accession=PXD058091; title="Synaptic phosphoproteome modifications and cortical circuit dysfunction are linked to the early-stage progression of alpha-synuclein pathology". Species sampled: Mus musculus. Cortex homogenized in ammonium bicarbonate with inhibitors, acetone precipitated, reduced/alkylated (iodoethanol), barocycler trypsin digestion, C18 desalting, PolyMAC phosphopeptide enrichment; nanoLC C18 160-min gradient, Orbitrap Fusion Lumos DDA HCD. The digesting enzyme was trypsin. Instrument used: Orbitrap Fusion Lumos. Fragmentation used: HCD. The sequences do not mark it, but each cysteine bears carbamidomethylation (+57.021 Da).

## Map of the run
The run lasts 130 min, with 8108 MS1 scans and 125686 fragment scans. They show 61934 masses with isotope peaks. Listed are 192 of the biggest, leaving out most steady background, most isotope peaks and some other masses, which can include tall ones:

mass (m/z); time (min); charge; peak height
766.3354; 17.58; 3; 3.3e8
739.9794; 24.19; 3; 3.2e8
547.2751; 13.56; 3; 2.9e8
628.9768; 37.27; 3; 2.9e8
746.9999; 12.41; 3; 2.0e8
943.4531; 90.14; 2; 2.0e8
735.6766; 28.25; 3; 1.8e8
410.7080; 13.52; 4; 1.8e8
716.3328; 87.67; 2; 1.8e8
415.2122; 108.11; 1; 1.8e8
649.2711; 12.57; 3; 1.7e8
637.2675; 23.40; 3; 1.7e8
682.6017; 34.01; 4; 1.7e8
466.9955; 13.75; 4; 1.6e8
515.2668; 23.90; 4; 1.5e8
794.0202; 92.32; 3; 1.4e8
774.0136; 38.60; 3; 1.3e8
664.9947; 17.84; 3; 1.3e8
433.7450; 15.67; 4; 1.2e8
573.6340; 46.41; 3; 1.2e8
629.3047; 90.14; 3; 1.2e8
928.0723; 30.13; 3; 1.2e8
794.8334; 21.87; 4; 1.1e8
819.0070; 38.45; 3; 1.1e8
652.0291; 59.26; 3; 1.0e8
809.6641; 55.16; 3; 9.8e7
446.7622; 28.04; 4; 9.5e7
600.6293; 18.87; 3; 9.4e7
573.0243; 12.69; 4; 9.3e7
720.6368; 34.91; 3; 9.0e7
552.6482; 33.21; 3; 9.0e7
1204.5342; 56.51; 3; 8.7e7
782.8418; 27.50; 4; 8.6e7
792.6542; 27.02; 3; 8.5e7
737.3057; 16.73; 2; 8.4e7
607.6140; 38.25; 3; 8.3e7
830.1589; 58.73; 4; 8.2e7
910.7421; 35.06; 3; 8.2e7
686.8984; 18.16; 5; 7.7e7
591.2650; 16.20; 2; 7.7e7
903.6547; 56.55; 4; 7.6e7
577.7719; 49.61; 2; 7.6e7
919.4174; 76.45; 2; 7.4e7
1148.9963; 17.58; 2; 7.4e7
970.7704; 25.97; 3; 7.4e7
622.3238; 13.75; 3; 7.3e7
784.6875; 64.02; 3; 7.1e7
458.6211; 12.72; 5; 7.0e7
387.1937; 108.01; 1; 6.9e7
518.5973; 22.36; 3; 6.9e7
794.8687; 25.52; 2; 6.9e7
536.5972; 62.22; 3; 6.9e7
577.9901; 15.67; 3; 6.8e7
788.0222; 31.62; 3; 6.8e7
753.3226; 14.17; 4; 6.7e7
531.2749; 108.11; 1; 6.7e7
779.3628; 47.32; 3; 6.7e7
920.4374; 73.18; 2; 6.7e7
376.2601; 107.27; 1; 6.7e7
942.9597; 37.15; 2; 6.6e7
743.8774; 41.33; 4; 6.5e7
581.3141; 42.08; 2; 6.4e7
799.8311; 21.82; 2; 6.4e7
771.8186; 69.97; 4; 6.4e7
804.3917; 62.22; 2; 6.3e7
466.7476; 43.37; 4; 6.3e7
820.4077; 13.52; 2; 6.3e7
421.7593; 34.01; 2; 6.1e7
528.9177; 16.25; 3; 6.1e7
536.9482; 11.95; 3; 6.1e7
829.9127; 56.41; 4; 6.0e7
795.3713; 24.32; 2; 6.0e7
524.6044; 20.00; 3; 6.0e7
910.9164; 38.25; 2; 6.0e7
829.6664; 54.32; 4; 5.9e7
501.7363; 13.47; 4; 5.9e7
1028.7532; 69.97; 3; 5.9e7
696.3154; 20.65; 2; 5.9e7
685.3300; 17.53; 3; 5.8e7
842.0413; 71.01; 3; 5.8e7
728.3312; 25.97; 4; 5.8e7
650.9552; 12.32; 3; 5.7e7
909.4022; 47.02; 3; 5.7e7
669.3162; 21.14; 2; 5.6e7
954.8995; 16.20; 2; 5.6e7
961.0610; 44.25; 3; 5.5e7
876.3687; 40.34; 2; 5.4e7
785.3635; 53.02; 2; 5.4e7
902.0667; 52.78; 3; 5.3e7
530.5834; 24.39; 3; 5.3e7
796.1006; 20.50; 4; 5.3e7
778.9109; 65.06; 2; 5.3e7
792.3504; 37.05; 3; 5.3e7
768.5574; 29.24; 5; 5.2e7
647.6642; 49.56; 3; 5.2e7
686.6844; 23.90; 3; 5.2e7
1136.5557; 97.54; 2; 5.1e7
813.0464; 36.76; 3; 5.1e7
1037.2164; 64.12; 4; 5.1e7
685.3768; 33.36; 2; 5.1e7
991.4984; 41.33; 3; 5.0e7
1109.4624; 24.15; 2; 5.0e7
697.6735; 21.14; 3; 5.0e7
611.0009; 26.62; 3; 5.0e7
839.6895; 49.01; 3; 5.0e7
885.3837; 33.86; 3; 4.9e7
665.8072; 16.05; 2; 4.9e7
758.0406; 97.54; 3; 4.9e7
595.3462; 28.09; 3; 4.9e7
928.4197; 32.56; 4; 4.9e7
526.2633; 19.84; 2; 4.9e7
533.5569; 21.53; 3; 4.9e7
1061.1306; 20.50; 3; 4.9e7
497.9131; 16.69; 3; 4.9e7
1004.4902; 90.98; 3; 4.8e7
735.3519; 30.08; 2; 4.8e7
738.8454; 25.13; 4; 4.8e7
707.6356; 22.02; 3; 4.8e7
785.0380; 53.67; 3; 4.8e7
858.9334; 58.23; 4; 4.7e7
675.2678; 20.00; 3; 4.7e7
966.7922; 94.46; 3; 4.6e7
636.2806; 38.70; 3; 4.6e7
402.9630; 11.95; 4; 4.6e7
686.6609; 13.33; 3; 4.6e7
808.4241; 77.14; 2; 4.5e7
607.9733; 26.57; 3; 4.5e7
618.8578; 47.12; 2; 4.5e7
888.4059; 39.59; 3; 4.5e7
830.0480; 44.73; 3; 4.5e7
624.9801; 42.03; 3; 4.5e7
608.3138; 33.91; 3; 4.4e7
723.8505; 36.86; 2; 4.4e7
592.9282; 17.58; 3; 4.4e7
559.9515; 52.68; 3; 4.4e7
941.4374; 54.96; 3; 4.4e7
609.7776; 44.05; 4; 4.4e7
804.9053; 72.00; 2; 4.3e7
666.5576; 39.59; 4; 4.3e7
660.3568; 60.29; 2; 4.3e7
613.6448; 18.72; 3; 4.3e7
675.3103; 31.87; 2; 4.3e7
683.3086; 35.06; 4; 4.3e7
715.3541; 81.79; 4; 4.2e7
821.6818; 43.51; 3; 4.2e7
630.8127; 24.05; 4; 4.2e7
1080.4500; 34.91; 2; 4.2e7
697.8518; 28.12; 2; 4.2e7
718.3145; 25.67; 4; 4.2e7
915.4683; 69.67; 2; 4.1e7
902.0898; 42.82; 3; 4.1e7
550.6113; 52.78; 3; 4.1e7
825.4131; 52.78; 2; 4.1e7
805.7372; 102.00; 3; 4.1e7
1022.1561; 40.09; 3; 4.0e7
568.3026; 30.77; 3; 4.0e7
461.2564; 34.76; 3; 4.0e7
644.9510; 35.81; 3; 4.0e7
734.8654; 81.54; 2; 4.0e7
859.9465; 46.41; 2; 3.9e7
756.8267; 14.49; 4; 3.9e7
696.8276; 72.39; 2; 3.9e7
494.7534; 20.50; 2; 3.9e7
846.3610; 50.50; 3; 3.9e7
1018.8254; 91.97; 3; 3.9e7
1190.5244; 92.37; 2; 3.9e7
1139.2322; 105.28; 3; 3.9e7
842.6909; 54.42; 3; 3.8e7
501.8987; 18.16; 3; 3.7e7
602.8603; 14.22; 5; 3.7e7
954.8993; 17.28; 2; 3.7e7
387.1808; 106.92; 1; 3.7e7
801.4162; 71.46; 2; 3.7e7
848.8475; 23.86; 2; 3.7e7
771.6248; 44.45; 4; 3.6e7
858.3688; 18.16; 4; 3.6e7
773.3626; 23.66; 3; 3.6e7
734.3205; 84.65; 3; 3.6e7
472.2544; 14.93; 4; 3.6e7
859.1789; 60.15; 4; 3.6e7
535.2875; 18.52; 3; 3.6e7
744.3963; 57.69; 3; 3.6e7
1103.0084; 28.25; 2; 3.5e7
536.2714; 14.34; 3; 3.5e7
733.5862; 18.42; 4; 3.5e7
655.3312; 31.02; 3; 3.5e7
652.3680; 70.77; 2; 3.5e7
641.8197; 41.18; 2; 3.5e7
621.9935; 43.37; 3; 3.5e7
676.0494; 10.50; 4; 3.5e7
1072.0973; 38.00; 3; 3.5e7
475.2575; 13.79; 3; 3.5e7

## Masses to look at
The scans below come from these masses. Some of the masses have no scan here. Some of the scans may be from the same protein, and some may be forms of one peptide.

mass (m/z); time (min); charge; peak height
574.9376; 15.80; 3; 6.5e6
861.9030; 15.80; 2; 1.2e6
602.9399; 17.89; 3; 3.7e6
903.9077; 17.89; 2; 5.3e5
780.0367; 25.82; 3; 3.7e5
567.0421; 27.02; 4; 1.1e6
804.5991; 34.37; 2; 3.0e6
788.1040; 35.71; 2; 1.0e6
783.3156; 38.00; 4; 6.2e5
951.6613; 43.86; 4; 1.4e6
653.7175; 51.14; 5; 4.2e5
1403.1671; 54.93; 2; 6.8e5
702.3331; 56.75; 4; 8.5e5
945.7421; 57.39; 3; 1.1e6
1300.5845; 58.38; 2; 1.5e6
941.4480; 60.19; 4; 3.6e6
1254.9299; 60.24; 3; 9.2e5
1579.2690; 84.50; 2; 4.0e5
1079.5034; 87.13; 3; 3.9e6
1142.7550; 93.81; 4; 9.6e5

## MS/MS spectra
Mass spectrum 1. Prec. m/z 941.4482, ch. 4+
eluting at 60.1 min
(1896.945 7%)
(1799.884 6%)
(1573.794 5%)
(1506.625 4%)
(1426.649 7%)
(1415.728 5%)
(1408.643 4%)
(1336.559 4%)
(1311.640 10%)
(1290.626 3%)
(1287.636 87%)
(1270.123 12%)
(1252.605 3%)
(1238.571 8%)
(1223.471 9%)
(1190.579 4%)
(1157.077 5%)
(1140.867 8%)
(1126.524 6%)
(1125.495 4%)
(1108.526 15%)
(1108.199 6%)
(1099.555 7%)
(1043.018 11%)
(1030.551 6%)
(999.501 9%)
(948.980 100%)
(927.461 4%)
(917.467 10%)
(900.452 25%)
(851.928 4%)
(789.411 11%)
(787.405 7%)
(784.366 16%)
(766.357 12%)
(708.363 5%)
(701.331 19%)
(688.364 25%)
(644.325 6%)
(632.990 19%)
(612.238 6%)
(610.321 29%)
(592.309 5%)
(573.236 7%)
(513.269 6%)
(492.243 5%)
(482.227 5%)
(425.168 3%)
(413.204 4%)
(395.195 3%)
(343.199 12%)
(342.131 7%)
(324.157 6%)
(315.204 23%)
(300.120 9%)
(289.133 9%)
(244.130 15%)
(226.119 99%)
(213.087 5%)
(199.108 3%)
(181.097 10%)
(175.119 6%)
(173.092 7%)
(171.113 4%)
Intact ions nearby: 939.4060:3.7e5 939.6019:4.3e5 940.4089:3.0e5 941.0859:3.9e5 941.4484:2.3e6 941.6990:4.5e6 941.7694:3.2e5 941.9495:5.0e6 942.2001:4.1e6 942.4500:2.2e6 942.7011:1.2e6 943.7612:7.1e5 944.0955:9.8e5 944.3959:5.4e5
Suggested sequence: ATAVPDSLCKT[Phospho]PEDISTPPEGTKPCLQTPVTSER (strong); alternatively ATAVPDS[Phospho]LCKTPEDISTPPEGTKPCLQTPVTSER (very weak)
Interpreted peaks (top candidate): internal AV 171.113; b2 173.092; y1 175.119; internal TP-H2O 181.097; internal TP 199.108; internal PD 213.087; b3-H2O 226.119; b3 244.130; internal CK 289.133; internal PDS 300.120; a4 315.204; internal PPE 324.157; internal PED 342.131; b4 343.199; internal PDSL 413.204; internal PPEGT 482.227; y4 492.243; internal PEGTK 513.269; internal PDSLC 573.236; internal PPEGTK 610.321; y17 3+ 632.990; y11 2+ 644.325; y6 688.364; internal PDSLCK 701.331; y12 2+ 708.363; y14 2+ 787.405; y7 789.411; y15 2+ 851.928; y16 2+ 900.452; y8 917.467; y17 2+ 948.980; y18 2+ 999.501; y9 1030.551; y19 2+ 1043.018; y20 2+ 1099.555; y30 3+ 1140.867; y21 2+ 1157.077; y10 1190.579; b23 2+ 1238.571; y23 2+ 1270.123; y11 1287.636; y24-H3PO4 2+ 1311.640; y12 1415.728; y14 1573.794; y16 1799.884; y17 1896.945

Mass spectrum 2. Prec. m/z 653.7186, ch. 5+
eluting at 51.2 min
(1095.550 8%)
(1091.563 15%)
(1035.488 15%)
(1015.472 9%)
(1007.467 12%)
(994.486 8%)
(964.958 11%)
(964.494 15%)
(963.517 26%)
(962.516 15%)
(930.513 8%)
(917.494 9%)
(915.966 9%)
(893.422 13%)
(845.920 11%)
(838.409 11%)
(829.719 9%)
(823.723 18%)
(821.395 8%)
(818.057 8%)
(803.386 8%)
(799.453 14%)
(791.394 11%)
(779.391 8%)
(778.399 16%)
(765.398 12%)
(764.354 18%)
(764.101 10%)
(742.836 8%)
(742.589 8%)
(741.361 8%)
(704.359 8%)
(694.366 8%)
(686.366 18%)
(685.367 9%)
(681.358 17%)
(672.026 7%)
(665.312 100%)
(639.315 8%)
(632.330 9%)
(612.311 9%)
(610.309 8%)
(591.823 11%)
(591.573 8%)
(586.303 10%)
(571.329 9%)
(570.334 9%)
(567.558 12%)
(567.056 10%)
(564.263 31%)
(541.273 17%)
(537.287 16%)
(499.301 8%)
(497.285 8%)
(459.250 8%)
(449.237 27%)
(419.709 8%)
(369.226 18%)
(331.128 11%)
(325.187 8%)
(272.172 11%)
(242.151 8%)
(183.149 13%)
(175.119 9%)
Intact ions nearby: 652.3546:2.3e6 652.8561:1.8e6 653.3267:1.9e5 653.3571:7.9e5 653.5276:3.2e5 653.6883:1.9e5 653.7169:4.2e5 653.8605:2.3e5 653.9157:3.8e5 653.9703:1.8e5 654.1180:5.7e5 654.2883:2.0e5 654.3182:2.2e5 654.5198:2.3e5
Suggested sequence: ETTKVGT[Phospho]PTDIHSEKELPITNDITDSSQK (very weak); alternatively ETTKVGTPTDIHS[Phospho]EKELPITNDITDSSQK (very weak); alternatively ET[Phospho]TKVGTPTDIHSEKELPITNDITDSSQK (very weak)
Interpreted peaks (top candidate): internal TND 331.128; y4 449.237; y5 564.263; y6 665.312; y7 778.399; b21 3+ 791.394; b22 3+ 829.719; y8 893.422; b17-H2O 2+ 964.958; y9 1007.467

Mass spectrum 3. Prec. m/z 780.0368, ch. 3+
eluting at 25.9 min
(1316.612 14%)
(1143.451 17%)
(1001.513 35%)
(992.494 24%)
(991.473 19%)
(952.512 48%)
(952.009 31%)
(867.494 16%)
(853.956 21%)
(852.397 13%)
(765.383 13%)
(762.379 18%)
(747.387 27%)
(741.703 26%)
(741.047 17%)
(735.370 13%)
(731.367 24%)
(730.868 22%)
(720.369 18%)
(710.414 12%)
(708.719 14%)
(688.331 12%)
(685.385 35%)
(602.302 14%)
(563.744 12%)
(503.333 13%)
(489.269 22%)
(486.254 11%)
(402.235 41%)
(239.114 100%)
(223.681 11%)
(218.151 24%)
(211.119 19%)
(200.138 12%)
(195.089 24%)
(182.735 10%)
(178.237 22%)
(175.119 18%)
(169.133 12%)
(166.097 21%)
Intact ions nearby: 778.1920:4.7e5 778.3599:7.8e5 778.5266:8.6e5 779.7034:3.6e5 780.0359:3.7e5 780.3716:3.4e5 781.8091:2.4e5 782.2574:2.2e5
Suggested sequence: HTPVS[Phospho]PSSKNEKLS[Phospho]PVSPSAK at M+1 (weak); alternatively HTPVSPS[Phospho]SKNEKLS[Phospho]PVSPSAK at M+1 (very weak); alternatively HTPVSPSS[Phospho]KNEKLS[Phospho]PVSPSAK at M+1 (very weak)
Interpreted peaks (top candidate): y2-H2O 200.138; a2 211.119; y2 218.151; b2 239.114; y4 402.235; y5 489.269; y7 685.385; b7-H3PO4 688.331; y8 852.397; y9-H3PO4 867.494

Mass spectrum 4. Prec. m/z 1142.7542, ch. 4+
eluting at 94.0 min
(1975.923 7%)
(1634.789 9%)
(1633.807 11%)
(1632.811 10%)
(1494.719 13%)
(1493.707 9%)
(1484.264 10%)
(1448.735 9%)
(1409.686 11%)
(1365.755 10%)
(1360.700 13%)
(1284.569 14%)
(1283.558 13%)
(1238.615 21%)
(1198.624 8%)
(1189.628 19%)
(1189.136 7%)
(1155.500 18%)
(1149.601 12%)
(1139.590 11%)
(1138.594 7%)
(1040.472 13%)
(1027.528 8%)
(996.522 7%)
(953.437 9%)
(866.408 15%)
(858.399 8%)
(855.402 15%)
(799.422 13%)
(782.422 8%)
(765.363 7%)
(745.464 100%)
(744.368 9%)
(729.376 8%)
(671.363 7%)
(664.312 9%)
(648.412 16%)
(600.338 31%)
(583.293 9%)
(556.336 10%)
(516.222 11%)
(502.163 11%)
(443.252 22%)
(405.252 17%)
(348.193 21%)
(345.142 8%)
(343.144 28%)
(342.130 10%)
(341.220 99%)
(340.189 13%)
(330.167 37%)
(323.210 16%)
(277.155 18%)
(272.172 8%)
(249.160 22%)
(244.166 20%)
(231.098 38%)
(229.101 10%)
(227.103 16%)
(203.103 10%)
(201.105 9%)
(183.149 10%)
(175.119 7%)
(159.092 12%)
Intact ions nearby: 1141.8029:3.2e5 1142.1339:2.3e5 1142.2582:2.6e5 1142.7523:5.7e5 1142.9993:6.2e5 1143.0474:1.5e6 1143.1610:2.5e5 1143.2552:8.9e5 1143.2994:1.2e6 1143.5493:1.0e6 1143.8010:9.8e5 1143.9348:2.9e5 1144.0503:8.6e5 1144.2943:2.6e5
Suggested sequence: EIAS[Phospho]PSS[Phospho]PVKVEVTITDQALESMPEDCPIQDSSTTMQTER at M+1 (very weak); alternatively EIAS[Phospho]PS[Phospho]SPVKVEVTITDQALESMPEDCPIQDSSTTMQTER at M+1 (very weak); alternatively EIASPS[Phospho]S[Phospho]PVKVEVTITDQALESMPEDCPIQDSSTTMQTER at M+1 (very weak)
Interpreted peaks (top candidate): y1 175.119; y5 664.312; y6 765.363; y7 866.408; y8 953.437; y9 1040.472; y10 1155.500; y11 1283.558; y11 isotope 1284.569; y13 1493.707; y13 isotope 1494.719

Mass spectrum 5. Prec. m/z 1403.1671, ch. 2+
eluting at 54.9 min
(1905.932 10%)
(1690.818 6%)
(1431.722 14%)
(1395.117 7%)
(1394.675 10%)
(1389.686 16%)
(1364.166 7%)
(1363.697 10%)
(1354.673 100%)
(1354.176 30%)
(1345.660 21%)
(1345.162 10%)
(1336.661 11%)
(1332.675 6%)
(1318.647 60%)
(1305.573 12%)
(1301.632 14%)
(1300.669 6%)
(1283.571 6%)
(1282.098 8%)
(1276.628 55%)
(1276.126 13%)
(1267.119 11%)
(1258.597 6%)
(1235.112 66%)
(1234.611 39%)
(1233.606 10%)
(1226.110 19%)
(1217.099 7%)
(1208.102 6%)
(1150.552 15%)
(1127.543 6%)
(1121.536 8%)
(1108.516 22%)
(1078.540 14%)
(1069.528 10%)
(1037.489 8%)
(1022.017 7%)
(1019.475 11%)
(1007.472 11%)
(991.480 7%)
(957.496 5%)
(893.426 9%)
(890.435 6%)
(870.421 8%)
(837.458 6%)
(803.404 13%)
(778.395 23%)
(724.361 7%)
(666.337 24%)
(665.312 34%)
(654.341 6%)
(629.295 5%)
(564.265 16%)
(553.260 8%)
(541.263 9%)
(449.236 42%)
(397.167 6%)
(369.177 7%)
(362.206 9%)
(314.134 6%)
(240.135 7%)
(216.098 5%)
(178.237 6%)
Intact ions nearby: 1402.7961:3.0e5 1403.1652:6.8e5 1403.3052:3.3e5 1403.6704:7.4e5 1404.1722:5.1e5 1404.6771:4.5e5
Suggested sequence: VGT[Phospho]PTDIHSEKELPITNDITDSSQK (strong)
Interpreted peaks: internal TN 216.098; b3-H3PO4 240.135; internal PTD 314.134; y3 362.206; y4 449.236; internal PITND 541.263; b6-H3PO4 553.260; y5 564.265; y6 665.312; b7-H3PO4 666.337; y7 778.395; b8-H3PO4 803.404; b9-H3PO4 890.435; y8 893.426; y9 1007.472; b10-H3PO4 1019.475; b19-H3PO4 2+ 1022.017; y19-NH3 2+ 1069.528; y10 1108.516; b20 2+ 1121.536; b23-H3PO4 2+ 1217.099; y22-NH3 2+ 1226.110; y22 2+ 1234.611; y22 2+ isotope 1235.112; y23-H3PO4 2+ 1276.126; b12-H3PO4 1276.628; y12-NH3 1301.632; y12 1318.647; precursor-H3PO4 2+ 1354.176; b13-H3PO4 1389.686; precursor-NH3 2+ 1394.675; y13 1431.722

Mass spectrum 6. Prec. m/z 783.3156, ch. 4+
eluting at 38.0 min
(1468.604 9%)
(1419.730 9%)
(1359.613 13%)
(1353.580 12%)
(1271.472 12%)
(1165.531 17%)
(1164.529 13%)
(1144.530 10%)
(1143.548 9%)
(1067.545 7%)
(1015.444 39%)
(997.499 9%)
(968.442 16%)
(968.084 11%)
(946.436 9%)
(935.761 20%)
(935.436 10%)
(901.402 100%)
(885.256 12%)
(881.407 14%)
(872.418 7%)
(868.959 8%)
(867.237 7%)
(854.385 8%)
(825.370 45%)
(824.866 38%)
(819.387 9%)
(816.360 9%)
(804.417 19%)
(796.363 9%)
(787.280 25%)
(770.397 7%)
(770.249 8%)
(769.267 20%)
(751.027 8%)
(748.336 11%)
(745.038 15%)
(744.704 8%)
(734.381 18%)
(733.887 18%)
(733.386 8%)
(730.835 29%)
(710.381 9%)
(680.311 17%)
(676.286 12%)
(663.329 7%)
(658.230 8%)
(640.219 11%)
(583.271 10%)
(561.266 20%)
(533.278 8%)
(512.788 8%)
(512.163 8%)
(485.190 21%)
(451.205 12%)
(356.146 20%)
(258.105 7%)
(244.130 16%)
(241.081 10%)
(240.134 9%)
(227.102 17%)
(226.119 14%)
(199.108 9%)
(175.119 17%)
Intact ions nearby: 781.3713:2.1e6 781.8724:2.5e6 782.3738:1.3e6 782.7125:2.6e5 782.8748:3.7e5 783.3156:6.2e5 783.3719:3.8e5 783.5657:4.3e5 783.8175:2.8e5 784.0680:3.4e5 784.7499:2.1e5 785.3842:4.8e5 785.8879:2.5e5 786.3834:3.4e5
Suggested sequence: ESES[Phospho]DQEPEEEIGMTSEKNPQDEQER (weak); alternatively ES[Phospho]ESDQEPEEEIGMTSEKNPQDEQER (weak)
Interpreted peaks (top candidate): y1 175.119; internal EP-CO 199.108; internal PQ 226.119; internal EP 227.102; internal EPE 356.146; y7 2+ 451.205; internal EPEE 485.190; y4 561.266; b6-H3PO4 658.230; y5 676.286; y11 2+ 680.311; y12 2+ 730.835; b7-H3PO4 787.280; y13 2+ 796.363; y14-NH3 2+ 816.360; y14 2+ 824.866; y14 2+ isotope 825.370; b7-H2O 867.237; y15 2+ 881.407; b7 885.256; y7 901.402; y8 1015.444; y9 1143.548; y11 1359.613

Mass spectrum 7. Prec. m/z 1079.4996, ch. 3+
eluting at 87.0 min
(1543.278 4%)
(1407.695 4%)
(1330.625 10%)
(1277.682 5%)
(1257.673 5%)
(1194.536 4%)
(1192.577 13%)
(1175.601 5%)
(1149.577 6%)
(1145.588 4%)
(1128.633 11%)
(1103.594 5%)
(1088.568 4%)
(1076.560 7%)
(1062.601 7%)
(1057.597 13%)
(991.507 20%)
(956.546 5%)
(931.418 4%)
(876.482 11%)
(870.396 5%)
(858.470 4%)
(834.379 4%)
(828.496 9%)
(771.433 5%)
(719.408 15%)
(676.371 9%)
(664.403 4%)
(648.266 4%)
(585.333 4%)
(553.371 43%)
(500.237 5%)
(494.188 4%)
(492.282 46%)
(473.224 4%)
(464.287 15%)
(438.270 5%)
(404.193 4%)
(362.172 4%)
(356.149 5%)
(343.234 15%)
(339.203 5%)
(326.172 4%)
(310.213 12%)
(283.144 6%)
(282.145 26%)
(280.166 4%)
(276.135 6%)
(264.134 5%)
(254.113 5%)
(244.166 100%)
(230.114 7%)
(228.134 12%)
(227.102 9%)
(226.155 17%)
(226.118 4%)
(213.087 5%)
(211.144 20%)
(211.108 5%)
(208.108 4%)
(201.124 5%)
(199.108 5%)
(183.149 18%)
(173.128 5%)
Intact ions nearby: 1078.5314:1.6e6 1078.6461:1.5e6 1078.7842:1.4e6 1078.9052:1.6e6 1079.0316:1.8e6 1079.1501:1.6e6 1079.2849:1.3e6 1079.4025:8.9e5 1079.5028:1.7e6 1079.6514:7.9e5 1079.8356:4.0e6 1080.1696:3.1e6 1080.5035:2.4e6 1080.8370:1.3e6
Suggested sequence: VQPPSPLPSSIDSNS[Phospho]S[Phospho]PEEATQFQPIVPK (very weak); alternatively VQPPSPLPSSIDS[Phospho]NSS[Phospho]PEEATQFQPIVPK (very weak); alternatively VQPPSPLPS[Phospho]SIDSNSS[Phospho]PEEATQFQPIVPK (very weak); alternatively VQPPSPLPSS[Phospho]IDSNSS[Phospho]PEEATQFQPIVPK (very weak)
Interpreted peaks (top candidate): b2-NH3 211.108; y2-H2O 226.155; b2 228.134; y2 244.166; internal PPS-H2O 264.134; internal PPS 282.145; internal PIV 310.213; internal QPI 339.203; y3 343.234; internal QFQ 404.193; internal QPIV 438.270; internal PPSPL 492.282; internal PSSID 500.237; y5 553.371; y6-NH3 664.403; b7 719.408; y7 828.496; y8 956.546; y9 1057.597; b11 1103.594; y10 1128.633; y11 1257.673

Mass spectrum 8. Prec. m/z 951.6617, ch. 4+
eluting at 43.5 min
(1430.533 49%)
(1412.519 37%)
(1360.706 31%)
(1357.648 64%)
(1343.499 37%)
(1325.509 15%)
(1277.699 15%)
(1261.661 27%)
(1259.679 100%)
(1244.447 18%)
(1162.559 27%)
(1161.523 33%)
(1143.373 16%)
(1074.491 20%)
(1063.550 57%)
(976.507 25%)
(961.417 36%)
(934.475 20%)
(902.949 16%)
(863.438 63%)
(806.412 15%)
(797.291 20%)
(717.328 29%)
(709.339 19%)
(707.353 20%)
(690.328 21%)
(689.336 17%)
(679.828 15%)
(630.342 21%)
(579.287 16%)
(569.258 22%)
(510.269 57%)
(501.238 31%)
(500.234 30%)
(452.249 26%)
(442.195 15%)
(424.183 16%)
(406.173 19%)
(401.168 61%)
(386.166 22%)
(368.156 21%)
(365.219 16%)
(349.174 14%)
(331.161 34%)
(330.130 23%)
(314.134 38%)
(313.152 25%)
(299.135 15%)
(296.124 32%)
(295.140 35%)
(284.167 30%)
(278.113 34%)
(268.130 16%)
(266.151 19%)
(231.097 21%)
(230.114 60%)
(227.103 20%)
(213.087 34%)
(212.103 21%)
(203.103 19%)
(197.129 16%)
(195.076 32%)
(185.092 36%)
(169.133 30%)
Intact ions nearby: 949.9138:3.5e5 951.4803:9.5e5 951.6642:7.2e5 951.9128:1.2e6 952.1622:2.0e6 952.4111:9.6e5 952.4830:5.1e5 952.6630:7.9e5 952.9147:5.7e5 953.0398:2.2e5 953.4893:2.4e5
Suggested sequence: ETTQPETCDGHGCETVSPSNSATPVSLGVQS[Phospho]PEHK (strong)
Interpreted peaks: internal PV-CO 169.133; internal SP 185.092; internal PV 197.129; a2 203.103; internal TQ-H2O 212.103; b2-H2O 213.087; internal PE 227.103; internal TQ 230.114; b2 231.097; y2 284.167; internal PSN 299.135; internal TTQ-H2O 313.152; b3-H2O 314.134; y5-H2O 2+ 330.130; internal TTQ 331.161; internal SPSN 386.166; b4-H2O 442.195; y4 510.269; y5-H3PO4 579.287; y12-H3PO4 2+ 630.342; y6-H3PO4 707.353; y7-H3PO4 806.412; y8-H3PO4 863.438; y8 961.417; y9-H3PO4 976.507; y10-H3PO4 1063.550; y9 1074.491; y10 1161.523; y12-H3PO4 1259.679; y12 1357.648; y13-H3PO4 1360.706

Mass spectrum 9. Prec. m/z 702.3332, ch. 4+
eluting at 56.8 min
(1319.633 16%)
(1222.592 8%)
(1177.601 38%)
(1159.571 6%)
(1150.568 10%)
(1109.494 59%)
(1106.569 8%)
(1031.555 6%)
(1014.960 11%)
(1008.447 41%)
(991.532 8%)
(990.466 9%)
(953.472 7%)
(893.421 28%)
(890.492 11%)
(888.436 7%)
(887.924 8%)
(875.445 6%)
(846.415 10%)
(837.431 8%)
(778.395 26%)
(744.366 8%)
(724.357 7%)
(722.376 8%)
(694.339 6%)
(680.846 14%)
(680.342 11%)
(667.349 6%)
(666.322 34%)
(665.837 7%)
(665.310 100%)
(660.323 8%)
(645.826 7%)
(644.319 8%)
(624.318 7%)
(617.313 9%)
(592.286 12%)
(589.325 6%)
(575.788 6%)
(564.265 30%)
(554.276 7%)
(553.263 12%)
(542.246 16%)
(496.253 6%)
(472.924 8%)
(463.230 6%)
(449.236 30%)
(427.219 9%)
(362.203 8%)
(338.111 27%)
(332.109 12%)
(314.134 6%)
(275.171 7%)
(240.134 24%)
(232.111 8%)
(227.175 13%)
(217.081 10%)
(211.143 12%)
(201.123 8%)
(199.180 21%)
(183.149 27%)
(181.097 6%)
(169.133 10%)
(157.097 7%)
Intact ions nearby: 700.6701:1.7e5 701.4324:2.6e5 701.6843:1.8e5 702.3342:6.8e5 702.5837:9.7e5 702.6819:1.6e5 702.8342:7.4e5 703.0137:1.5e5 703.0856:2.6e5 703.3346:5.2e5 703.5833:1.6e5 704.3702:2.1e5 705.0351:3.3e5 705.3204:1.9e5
Suggested sequence: VGT[Phospho]PTDIHSEKELPITNDITDSSQK at M+1 (weak); alternatively VGTPTDIHSEKELPIT[Phospho]N[Deamidated]DITDSSQK (very weak)
Interpreted peaks (top candidate): b2 157.097; b3-H3PO4 240.134; y2 275.171; internal PTD 314.134; b3 338.111; y3 362.203; internal PTDI 427.219; y4 449.236; b6-H3PO4 553.263; y5 564.265; y6 665.310; y7 778.395; y8 893.421

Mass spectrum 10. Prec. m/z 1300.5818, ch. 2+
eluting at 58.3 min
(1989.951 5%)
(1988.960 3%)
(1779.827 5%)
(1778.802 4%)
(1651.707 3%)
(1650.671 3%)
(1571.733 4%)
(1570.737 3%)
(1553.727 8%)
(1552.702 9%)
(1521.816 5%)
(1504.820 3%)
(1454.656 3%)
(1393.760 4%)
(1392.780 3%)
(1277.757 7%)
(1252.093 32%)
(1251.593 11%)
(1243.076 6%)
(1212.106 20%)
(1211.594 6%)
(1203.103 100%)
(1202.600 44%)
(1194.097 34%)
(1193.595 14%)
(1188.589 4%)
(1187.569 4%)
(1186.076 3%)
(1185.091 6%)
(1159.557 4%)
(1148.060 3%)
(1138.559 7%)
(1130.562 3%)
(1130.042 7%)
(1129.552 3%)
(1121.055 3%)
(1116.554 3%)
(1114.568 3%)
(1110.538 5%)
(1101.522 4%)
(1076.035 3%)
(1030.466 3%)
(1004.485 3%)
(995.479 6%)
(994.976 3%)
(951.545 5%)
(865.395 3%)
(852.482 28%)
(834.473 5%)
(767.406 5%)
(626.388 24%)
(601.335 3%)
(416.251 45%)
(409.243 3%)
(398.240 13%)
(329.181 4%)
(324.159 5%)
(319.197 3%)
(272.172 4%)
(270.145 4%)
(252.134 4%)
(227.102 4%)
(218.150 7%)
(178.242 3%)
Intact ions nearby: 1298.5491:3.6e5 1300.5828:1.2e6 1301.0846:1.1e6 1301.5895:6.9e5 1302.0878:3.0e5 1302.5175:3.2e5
Suggested sequence: KGSS[Phospho]EES[Phospho]VDEDRGLVPEPLPTAK (very weak); alternatively KGS[Phospho]S[Phospho]EESVDEDRGLVPEPLPTAK (very weak); alternatively KGS[Phospho]SEES[Phospho]VDEDRGLVPEPLPTAK (very weak)
Interpreted peaks (top candidate): y2 218.150; internal PTA-H2O 252.134; internal PTA 270.145; y3 319.197; y4-H2O 398.240; internal PLPT 409.243; y4 416.251; y6 626.388; y8-H2O 834.473; y8 852.482; y9 951.545; precursor-H3PO4 2+ 1251.593; y12 1277.757; y13 1392.780; y14 1521.816

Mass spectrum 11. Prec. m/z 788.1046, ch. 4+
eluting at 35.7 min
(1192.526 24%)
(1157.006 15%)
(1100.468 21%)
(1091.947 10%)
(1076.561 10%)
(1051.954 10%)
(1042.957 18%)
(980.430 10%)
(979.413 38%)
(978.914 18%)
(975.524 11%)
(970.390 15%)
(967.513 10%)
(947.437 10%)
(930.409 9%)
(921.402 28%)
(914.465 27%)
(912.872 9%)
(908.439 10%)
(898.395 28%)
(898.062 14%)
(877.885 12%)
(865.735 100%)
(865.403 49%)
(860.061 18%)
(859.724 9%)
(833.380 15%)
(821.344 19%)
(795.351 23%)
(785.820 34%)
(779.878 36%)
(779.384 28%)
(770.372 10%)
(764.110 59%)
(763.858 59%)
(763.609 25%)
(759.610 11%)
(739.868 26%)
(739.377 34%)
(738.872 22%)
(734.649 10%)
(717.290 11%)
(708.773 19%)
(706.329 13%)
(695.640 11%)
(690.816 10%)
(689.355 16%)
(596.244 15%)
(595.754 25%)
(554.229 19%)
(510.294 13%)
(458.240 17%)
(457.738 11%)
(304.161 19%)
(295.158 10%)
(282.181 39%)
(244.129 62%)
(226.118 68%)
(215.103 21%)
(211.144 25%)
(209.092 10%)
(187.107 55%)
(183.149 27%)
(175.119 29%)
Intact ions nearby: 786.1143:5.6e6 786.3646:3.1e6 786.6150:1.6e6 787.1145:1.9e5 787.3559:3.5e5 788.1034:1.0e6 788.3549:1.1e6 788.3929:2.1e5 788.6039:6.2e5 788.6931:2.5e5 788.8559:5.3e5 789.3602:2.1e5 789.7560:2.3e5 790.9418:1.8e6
Suggested sequence: DVDKPLAIDKDSLAHQDT[Phospho]CENDREER (very strong)
Interpreted peaks: y1 175.119; a2 187.107; b2 215.103; internal PLA 282.181; y4 2+ 295.158; y2 304.161; internal PLAID 510.294; y8 2+ 554.229; y9-H3PO4 2+ 595.754; y11-H3PO4 2+ 717.290; precursor-H3PO4 4+ 763.609; precursor-H3PO4 4+ isotope 763.858; precursor-H3PO4 4+ 2nd isotope 764.110; y12-H3PO4 2+ 785.820; y13-H3PO4 2+ 821.344; y14-H3PO4 2+ 877.885; y22 3+ 898.062; y22 3+ isotope 898.395; y15-H3PO4 2+ 921.402; b9 967.513; y15 2+ 970.390; y16-H3PO4 2+ 978.914; y16-H3PO4 2+ isotope 979.413; y17-H3PO4 2+ 1042.957; y17 2+ 1091.947; y18-H3PO4 2+ 1100.468; y19-H3PO4 2+ 1157.006; y20-H3PO4 2+ 1192.526

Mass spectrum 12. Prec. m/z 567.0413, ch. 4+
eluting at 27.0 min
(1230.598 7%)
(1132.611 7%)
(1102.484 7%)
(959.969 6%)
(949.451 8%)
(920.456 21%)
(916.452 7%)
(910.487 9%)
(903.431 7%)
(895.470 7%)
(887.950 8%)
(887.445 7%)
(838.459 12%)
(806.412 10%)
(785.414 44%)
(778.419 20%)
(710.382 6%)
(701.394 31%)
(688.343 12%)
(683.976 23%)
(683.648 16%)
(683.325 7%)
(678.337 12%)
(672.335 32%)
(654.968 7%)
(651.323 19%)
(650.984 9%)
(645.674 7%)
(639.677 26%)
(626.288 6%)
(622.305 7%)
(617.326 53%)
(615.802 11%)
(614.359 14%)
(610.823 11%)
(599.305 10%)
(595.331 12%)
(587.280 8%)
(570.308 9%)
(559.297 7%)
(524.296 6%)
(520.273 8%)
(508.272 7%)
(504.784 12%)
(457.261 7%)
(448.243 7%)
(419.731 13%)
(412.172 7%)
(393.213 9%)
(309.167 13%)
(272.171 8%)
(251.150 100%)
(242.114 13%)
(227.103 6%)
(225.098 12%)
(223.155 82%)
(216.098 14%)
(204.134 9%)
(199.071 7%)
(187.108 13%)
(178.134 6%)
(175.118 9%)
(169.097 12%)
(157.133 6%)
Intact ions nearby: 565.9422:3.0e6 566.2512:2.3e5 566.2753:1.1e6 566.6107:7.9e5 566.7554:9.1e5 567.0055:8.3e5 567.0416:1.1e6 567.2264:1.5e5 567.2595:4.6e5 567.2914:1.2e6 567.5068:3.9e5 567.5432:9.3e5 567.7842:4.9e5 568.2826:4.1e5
Suggested sequence: HLPGSPSIRT[Phospho]PEKPAPGSATGK (weak); alternatively HLPGSPS[Phospho]IRTPEKPAPGSATGK (very weak); alternatively HLPGS[Phospho]PSIRTPEKPAPGSATGK (very weak)
Interpreted peaks (top candidate): internal PA 169.097; y2-NH3 187.108; y2 204.134; internal GSA 216.098; a2 223.155; internal PE 227.103; internal PGS 242.114; b2 251.150; y7 2+ 309.167; y9 2+ 393.213; y10 2+ 457.261; y6 520.273; y12 2+ 570.308; y7 617.326; y20 3+ 672.335; y9 785.414; y17-H3PO4 2+ 838.459; y17 2+ 887.445; y17 2+ isotope 887.950; y19-H3PO4 2+ 910.487

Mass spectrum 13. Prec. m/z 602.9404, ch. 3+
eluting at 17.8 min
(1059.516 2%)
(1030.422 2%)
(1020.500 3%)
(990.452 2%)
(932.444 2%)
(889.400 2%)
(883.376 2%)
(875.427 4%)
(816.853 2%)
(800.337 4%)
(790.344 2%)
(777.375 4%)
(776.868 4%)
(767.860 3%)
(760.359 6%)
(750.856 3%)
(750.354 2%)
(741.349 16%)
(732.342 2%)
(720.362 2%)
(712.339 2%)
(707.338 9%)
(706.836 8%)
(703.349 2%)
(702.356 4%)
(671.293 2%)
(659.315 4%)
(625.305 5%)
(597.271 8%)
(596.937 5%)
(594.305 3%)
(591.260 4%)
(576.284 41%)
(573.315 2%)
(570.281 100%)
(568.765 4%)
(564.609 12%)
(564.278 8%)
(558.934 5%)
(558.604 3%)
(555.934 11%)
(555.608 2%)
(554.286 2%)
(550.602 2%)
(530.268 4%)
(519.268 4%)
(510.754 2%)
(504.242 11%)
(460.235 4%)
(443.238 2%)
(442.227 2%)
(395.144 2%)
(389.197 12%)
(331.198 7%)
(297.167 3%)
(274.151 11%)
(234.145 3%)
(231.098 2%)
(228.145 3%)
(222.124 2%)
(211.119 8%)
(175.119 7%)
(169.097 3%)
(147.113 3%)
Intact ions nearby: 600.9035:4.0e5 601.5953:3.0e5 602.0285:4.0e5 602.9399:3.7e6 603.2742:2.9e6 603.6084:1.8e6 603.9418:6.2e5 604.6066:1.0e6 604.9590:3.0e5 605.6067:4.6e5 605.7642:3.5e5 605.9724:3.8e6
Suggested sequence: ARS[Phospho]YIETETESRER (very strong)
Interpreted peaks: y1 175.119; b2-NH3 211.119; y3-NH3 2+ 222.124; b2 228.145; internal ET 231.098; y4 2+ 274.151; b3-H3PO4 297.167; y6 2+ 389.197; b3 395.144; y3-NH3 443.238; b4-H3PO4 460.235; y8 2+ 504.242; y4-NH3 530.268; y9 2+ 568.765; precursor-H3PO4 3+ 570.281; b5-H3PO4 573.315; precursor-H2O 3+ 596.937; precursor-NH3 3+ 597.271; y10 2+ 625.305; y5-NH3 659.315; b5 671.293; b6-H3PO4 702.356; y11 2+ 706.836; y11 2+ isotope 707.338; y12-H3PO4 2+ 741.349; y6-NH3 760.359; b13-H3PO4 2+ 767.860; y12 2+ 790.344; b6 800.337; b13 2+ 816.853; b7-H2O 883.376; y7-NH3 889.400; b8-H3PO4 932.444; y8-NH3 990.452; b8 1030.422

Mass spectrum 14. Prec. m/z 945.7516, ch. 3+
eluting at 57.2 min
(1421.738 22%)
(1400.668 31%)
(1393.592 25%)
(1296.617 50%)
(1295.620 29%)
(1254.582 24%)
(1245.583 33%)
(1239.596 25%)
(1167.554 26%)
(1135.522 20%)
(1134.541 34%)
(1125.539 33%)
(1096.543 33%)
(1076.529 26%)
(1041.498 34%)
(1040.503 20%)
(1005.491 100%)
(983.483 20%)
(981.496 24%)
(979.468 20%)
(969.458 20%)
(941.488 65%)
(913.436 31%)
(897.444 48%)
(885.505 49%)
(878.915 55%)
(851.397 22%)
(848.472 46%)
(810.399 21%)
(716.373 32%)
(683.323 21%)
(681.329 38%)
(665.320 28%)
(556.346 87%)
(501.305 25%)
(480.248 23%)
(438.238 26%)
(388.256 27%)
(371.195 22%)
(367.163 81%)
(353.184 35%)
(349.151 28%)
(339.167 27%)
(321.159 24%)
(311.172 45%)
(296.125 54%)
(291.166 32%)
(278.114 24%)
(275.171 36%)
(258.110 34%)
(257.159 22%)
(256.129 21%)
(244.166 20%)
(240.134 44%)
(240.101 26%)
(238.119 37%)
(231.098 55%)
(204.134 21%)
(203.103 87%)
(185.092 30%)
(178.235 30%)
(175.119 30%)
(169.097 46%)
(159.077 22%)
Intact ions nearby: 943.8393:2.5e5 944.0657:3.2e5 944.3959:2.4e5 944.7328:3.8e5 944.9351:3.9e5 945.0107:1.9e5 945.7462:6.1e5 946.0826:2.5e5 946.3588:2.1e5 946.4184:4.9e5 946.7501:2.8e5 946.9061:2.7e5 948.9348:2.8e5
Suggested sequence: TEGDSPAAALS[Phospho]PQMHQEPVQQDFSGK (strong)
Interpreted peaks: a2 203.103; y2 204.134; b2 231.098; internal SPA-H2O 238.119; internal PAA 240.134; internal SPA 256.129; y3 291.166; internal PAAA 311.172; y4 438.238; y6 681.329; b10 913.436; y17-H3PO4 2+ 969.458; y9 1005.491; y19-H3PO4 2+ 1040.503; y10 1134.541; y11-NH3 1245.583

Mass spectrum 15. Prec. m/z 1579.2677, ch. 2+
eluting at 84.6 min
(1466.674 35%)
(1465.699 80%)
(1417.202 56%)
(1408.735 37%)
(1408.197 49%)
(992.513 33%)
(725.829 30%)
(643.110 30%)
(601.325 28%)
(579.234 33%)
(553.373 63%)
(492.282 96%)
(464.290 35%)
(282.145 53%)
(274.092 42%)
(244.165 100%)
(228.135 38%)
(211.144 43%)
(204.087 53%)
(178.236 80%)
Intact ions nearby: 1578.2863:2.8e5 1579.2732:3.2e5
Suggested sequence: VQPPSPLPSSIDSNSSPEEAT[Phospho]QFQPIVPK at M+1 (very weak); alternatively VQPPS[Phospho]PLPSSIDSNSSPEEATQFQPIVPK at M+1 (very weak); alternatively VQPPSPLPSSIDSNSS[Phospho]PEEATQFQPIVPK at M+1 (very weak)
Interpreted peaks (top candidate): b2 228.135; y2 244.165; internal PPS 282.145; internal PPSPL 492.282; y5 553.373; y12 1466.674

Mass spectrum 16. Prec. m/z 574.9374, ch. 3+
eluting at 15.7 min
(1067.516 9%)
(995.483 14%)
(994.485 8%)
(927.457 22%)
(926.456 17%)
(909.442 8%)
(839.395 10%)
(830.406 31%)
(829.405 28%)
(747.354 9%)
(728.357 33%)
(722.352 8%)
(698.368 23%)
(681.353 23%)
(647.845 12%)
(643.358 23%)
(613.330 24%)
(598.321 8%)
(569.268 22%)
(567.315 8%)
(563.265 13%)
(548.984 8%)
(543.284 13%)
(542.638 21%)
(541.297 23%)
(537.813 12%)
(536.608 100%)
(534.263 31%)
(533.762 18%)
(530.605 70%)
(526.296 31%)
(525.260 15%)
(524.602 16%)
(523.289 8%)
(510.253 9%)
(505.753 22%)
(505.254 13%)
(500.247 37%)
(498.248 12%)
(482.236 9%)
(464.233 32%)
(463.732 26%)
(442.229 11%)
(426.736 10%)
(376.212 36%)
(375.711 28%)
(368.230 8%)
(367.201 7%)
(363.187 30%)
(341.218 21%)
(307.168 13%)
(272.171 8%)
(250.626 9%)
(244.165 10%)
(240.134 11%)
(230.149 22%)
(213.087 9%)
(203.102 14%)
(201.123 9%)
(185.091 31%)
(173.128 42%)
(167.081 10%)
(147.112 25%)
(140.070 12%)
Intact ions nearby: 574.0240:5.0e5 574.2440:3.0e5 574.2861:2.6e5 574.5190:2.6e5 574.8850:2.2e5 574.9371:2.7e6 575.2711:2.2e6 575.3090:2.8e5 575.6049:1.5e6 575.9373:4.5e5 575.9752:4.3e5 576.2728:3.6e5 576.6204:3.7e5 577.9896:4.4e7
Suggested sequence: ETTKVGT[Phospho]PTDIHSEK (very strong)
Interpreted peaks: y1 147.112; a2 203.102; b2-H2O 213.087; y4 2+ 250.626; y5 2+ 307.168; y3 363.187; b4-H2O 442.229; y8 2+ 463.732; y4-H2O 482.236; y4 500.247; y9-H3PO4 2+ 505.254; y10-H3PO4 2+ 533.762; b5-H2O 541.297; b6-H2O 598.321; y5 613.330; y6 728.357; y7 829.405; y8 926.456

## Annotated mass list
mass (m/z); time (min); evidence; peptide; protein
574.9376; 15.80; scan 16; ETTKVGT[Phospho]PTDIHSEK; Ank2
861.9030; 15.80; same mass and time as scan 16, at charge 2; ETTKVGT[Phospho]PTDIHSEK; Ank2
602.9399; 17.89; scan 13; ARS[Phospho]YIETETESRER; Ank2
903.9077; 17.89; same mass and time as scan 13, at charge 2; ARS[Phospho]YIETETESRER; Ank2
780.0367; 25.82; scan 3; HTPVS[Phospho]PSSKNEKLS[Phospho]PVSPSAK at M+1 (site uncertain); Ank2
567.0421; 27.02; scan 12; HLPGSPSIRT[Phospho]PEKPAPGSATGK (site uncertain); Ank2
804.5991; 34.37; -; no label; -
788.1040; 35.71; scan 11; DVDKPLAIDKDSLAHQDT[Phospho]CENDREER; Ank2
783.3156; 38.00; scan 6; ESES[Phospho]DQEPEEEIGMTSEKNPQDEQER (site uncertain); a variant or close relative of Ank2
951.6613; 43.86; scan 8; ETTQPETCDGHGCETVSPSNSATPVSLGVQS[Phospho]PEHK; Ank2
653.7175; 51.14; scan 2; ETTKVGT[Phospho]PTDIHSEKELPITNDITDSSQK (only a guess); Ank2, if the peptide is right
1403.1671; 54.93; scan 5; VGT[Phospho]PTDIHSEKELPITNDITDSSQK; Ank2
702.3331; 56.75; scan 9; VGT[Phospho]PTDIHSEKELPITNDITDSSQK at M+1 (modification uncertain); Ank2
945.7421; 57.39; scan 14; TEGDSPAAALS[Phospho]PQMHQEPVQQDFSGK; Ank2
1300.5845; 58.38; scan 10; KGSS[Phospho]EES[Phospho]VDEDRGLVPEPLPTAK (site uncertain); Ank2
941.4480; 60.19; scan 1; ATAVPDSLCKT[Phospho]PEDISTPPEGTKPCLQTPVTSER (site uncertain); Ank2
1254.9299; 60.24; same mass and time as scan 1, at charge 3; ATAVPDSLCKT[Phospho]PEDISTPPEGTKPCLQTPVTSER (site uncertain); Ank2
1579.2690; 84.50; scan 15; VQPPSPLPSSIDSNSSPEEAT[Phospho]QFQPIVPK at M+1 (only a guess); Ank2, if the peptide is right
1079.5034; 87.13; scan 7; VQPPSPLPSSIDSNS[Phospho]S[Phospho]PEEATQFQPIVPK (only a guess); Ank2, if the peptide is right
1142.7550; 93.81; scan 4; EIAS[Phospho]PSS[Phospho]PVKVEVTITDQALESMPEDCPIQDSSTTMQTER at M+1 (only a guess); Ank2, if the peptide is right

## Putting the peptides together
- Scans 1, 3, 5, 6, 8, 9, 10, 11, 12, 13, 14 and 16: 11 peptides of Ankyrin-2 (Ank2, Q8C8R3) or of its close relatives. Scans 2, 4, 7 and 15 may belong here too.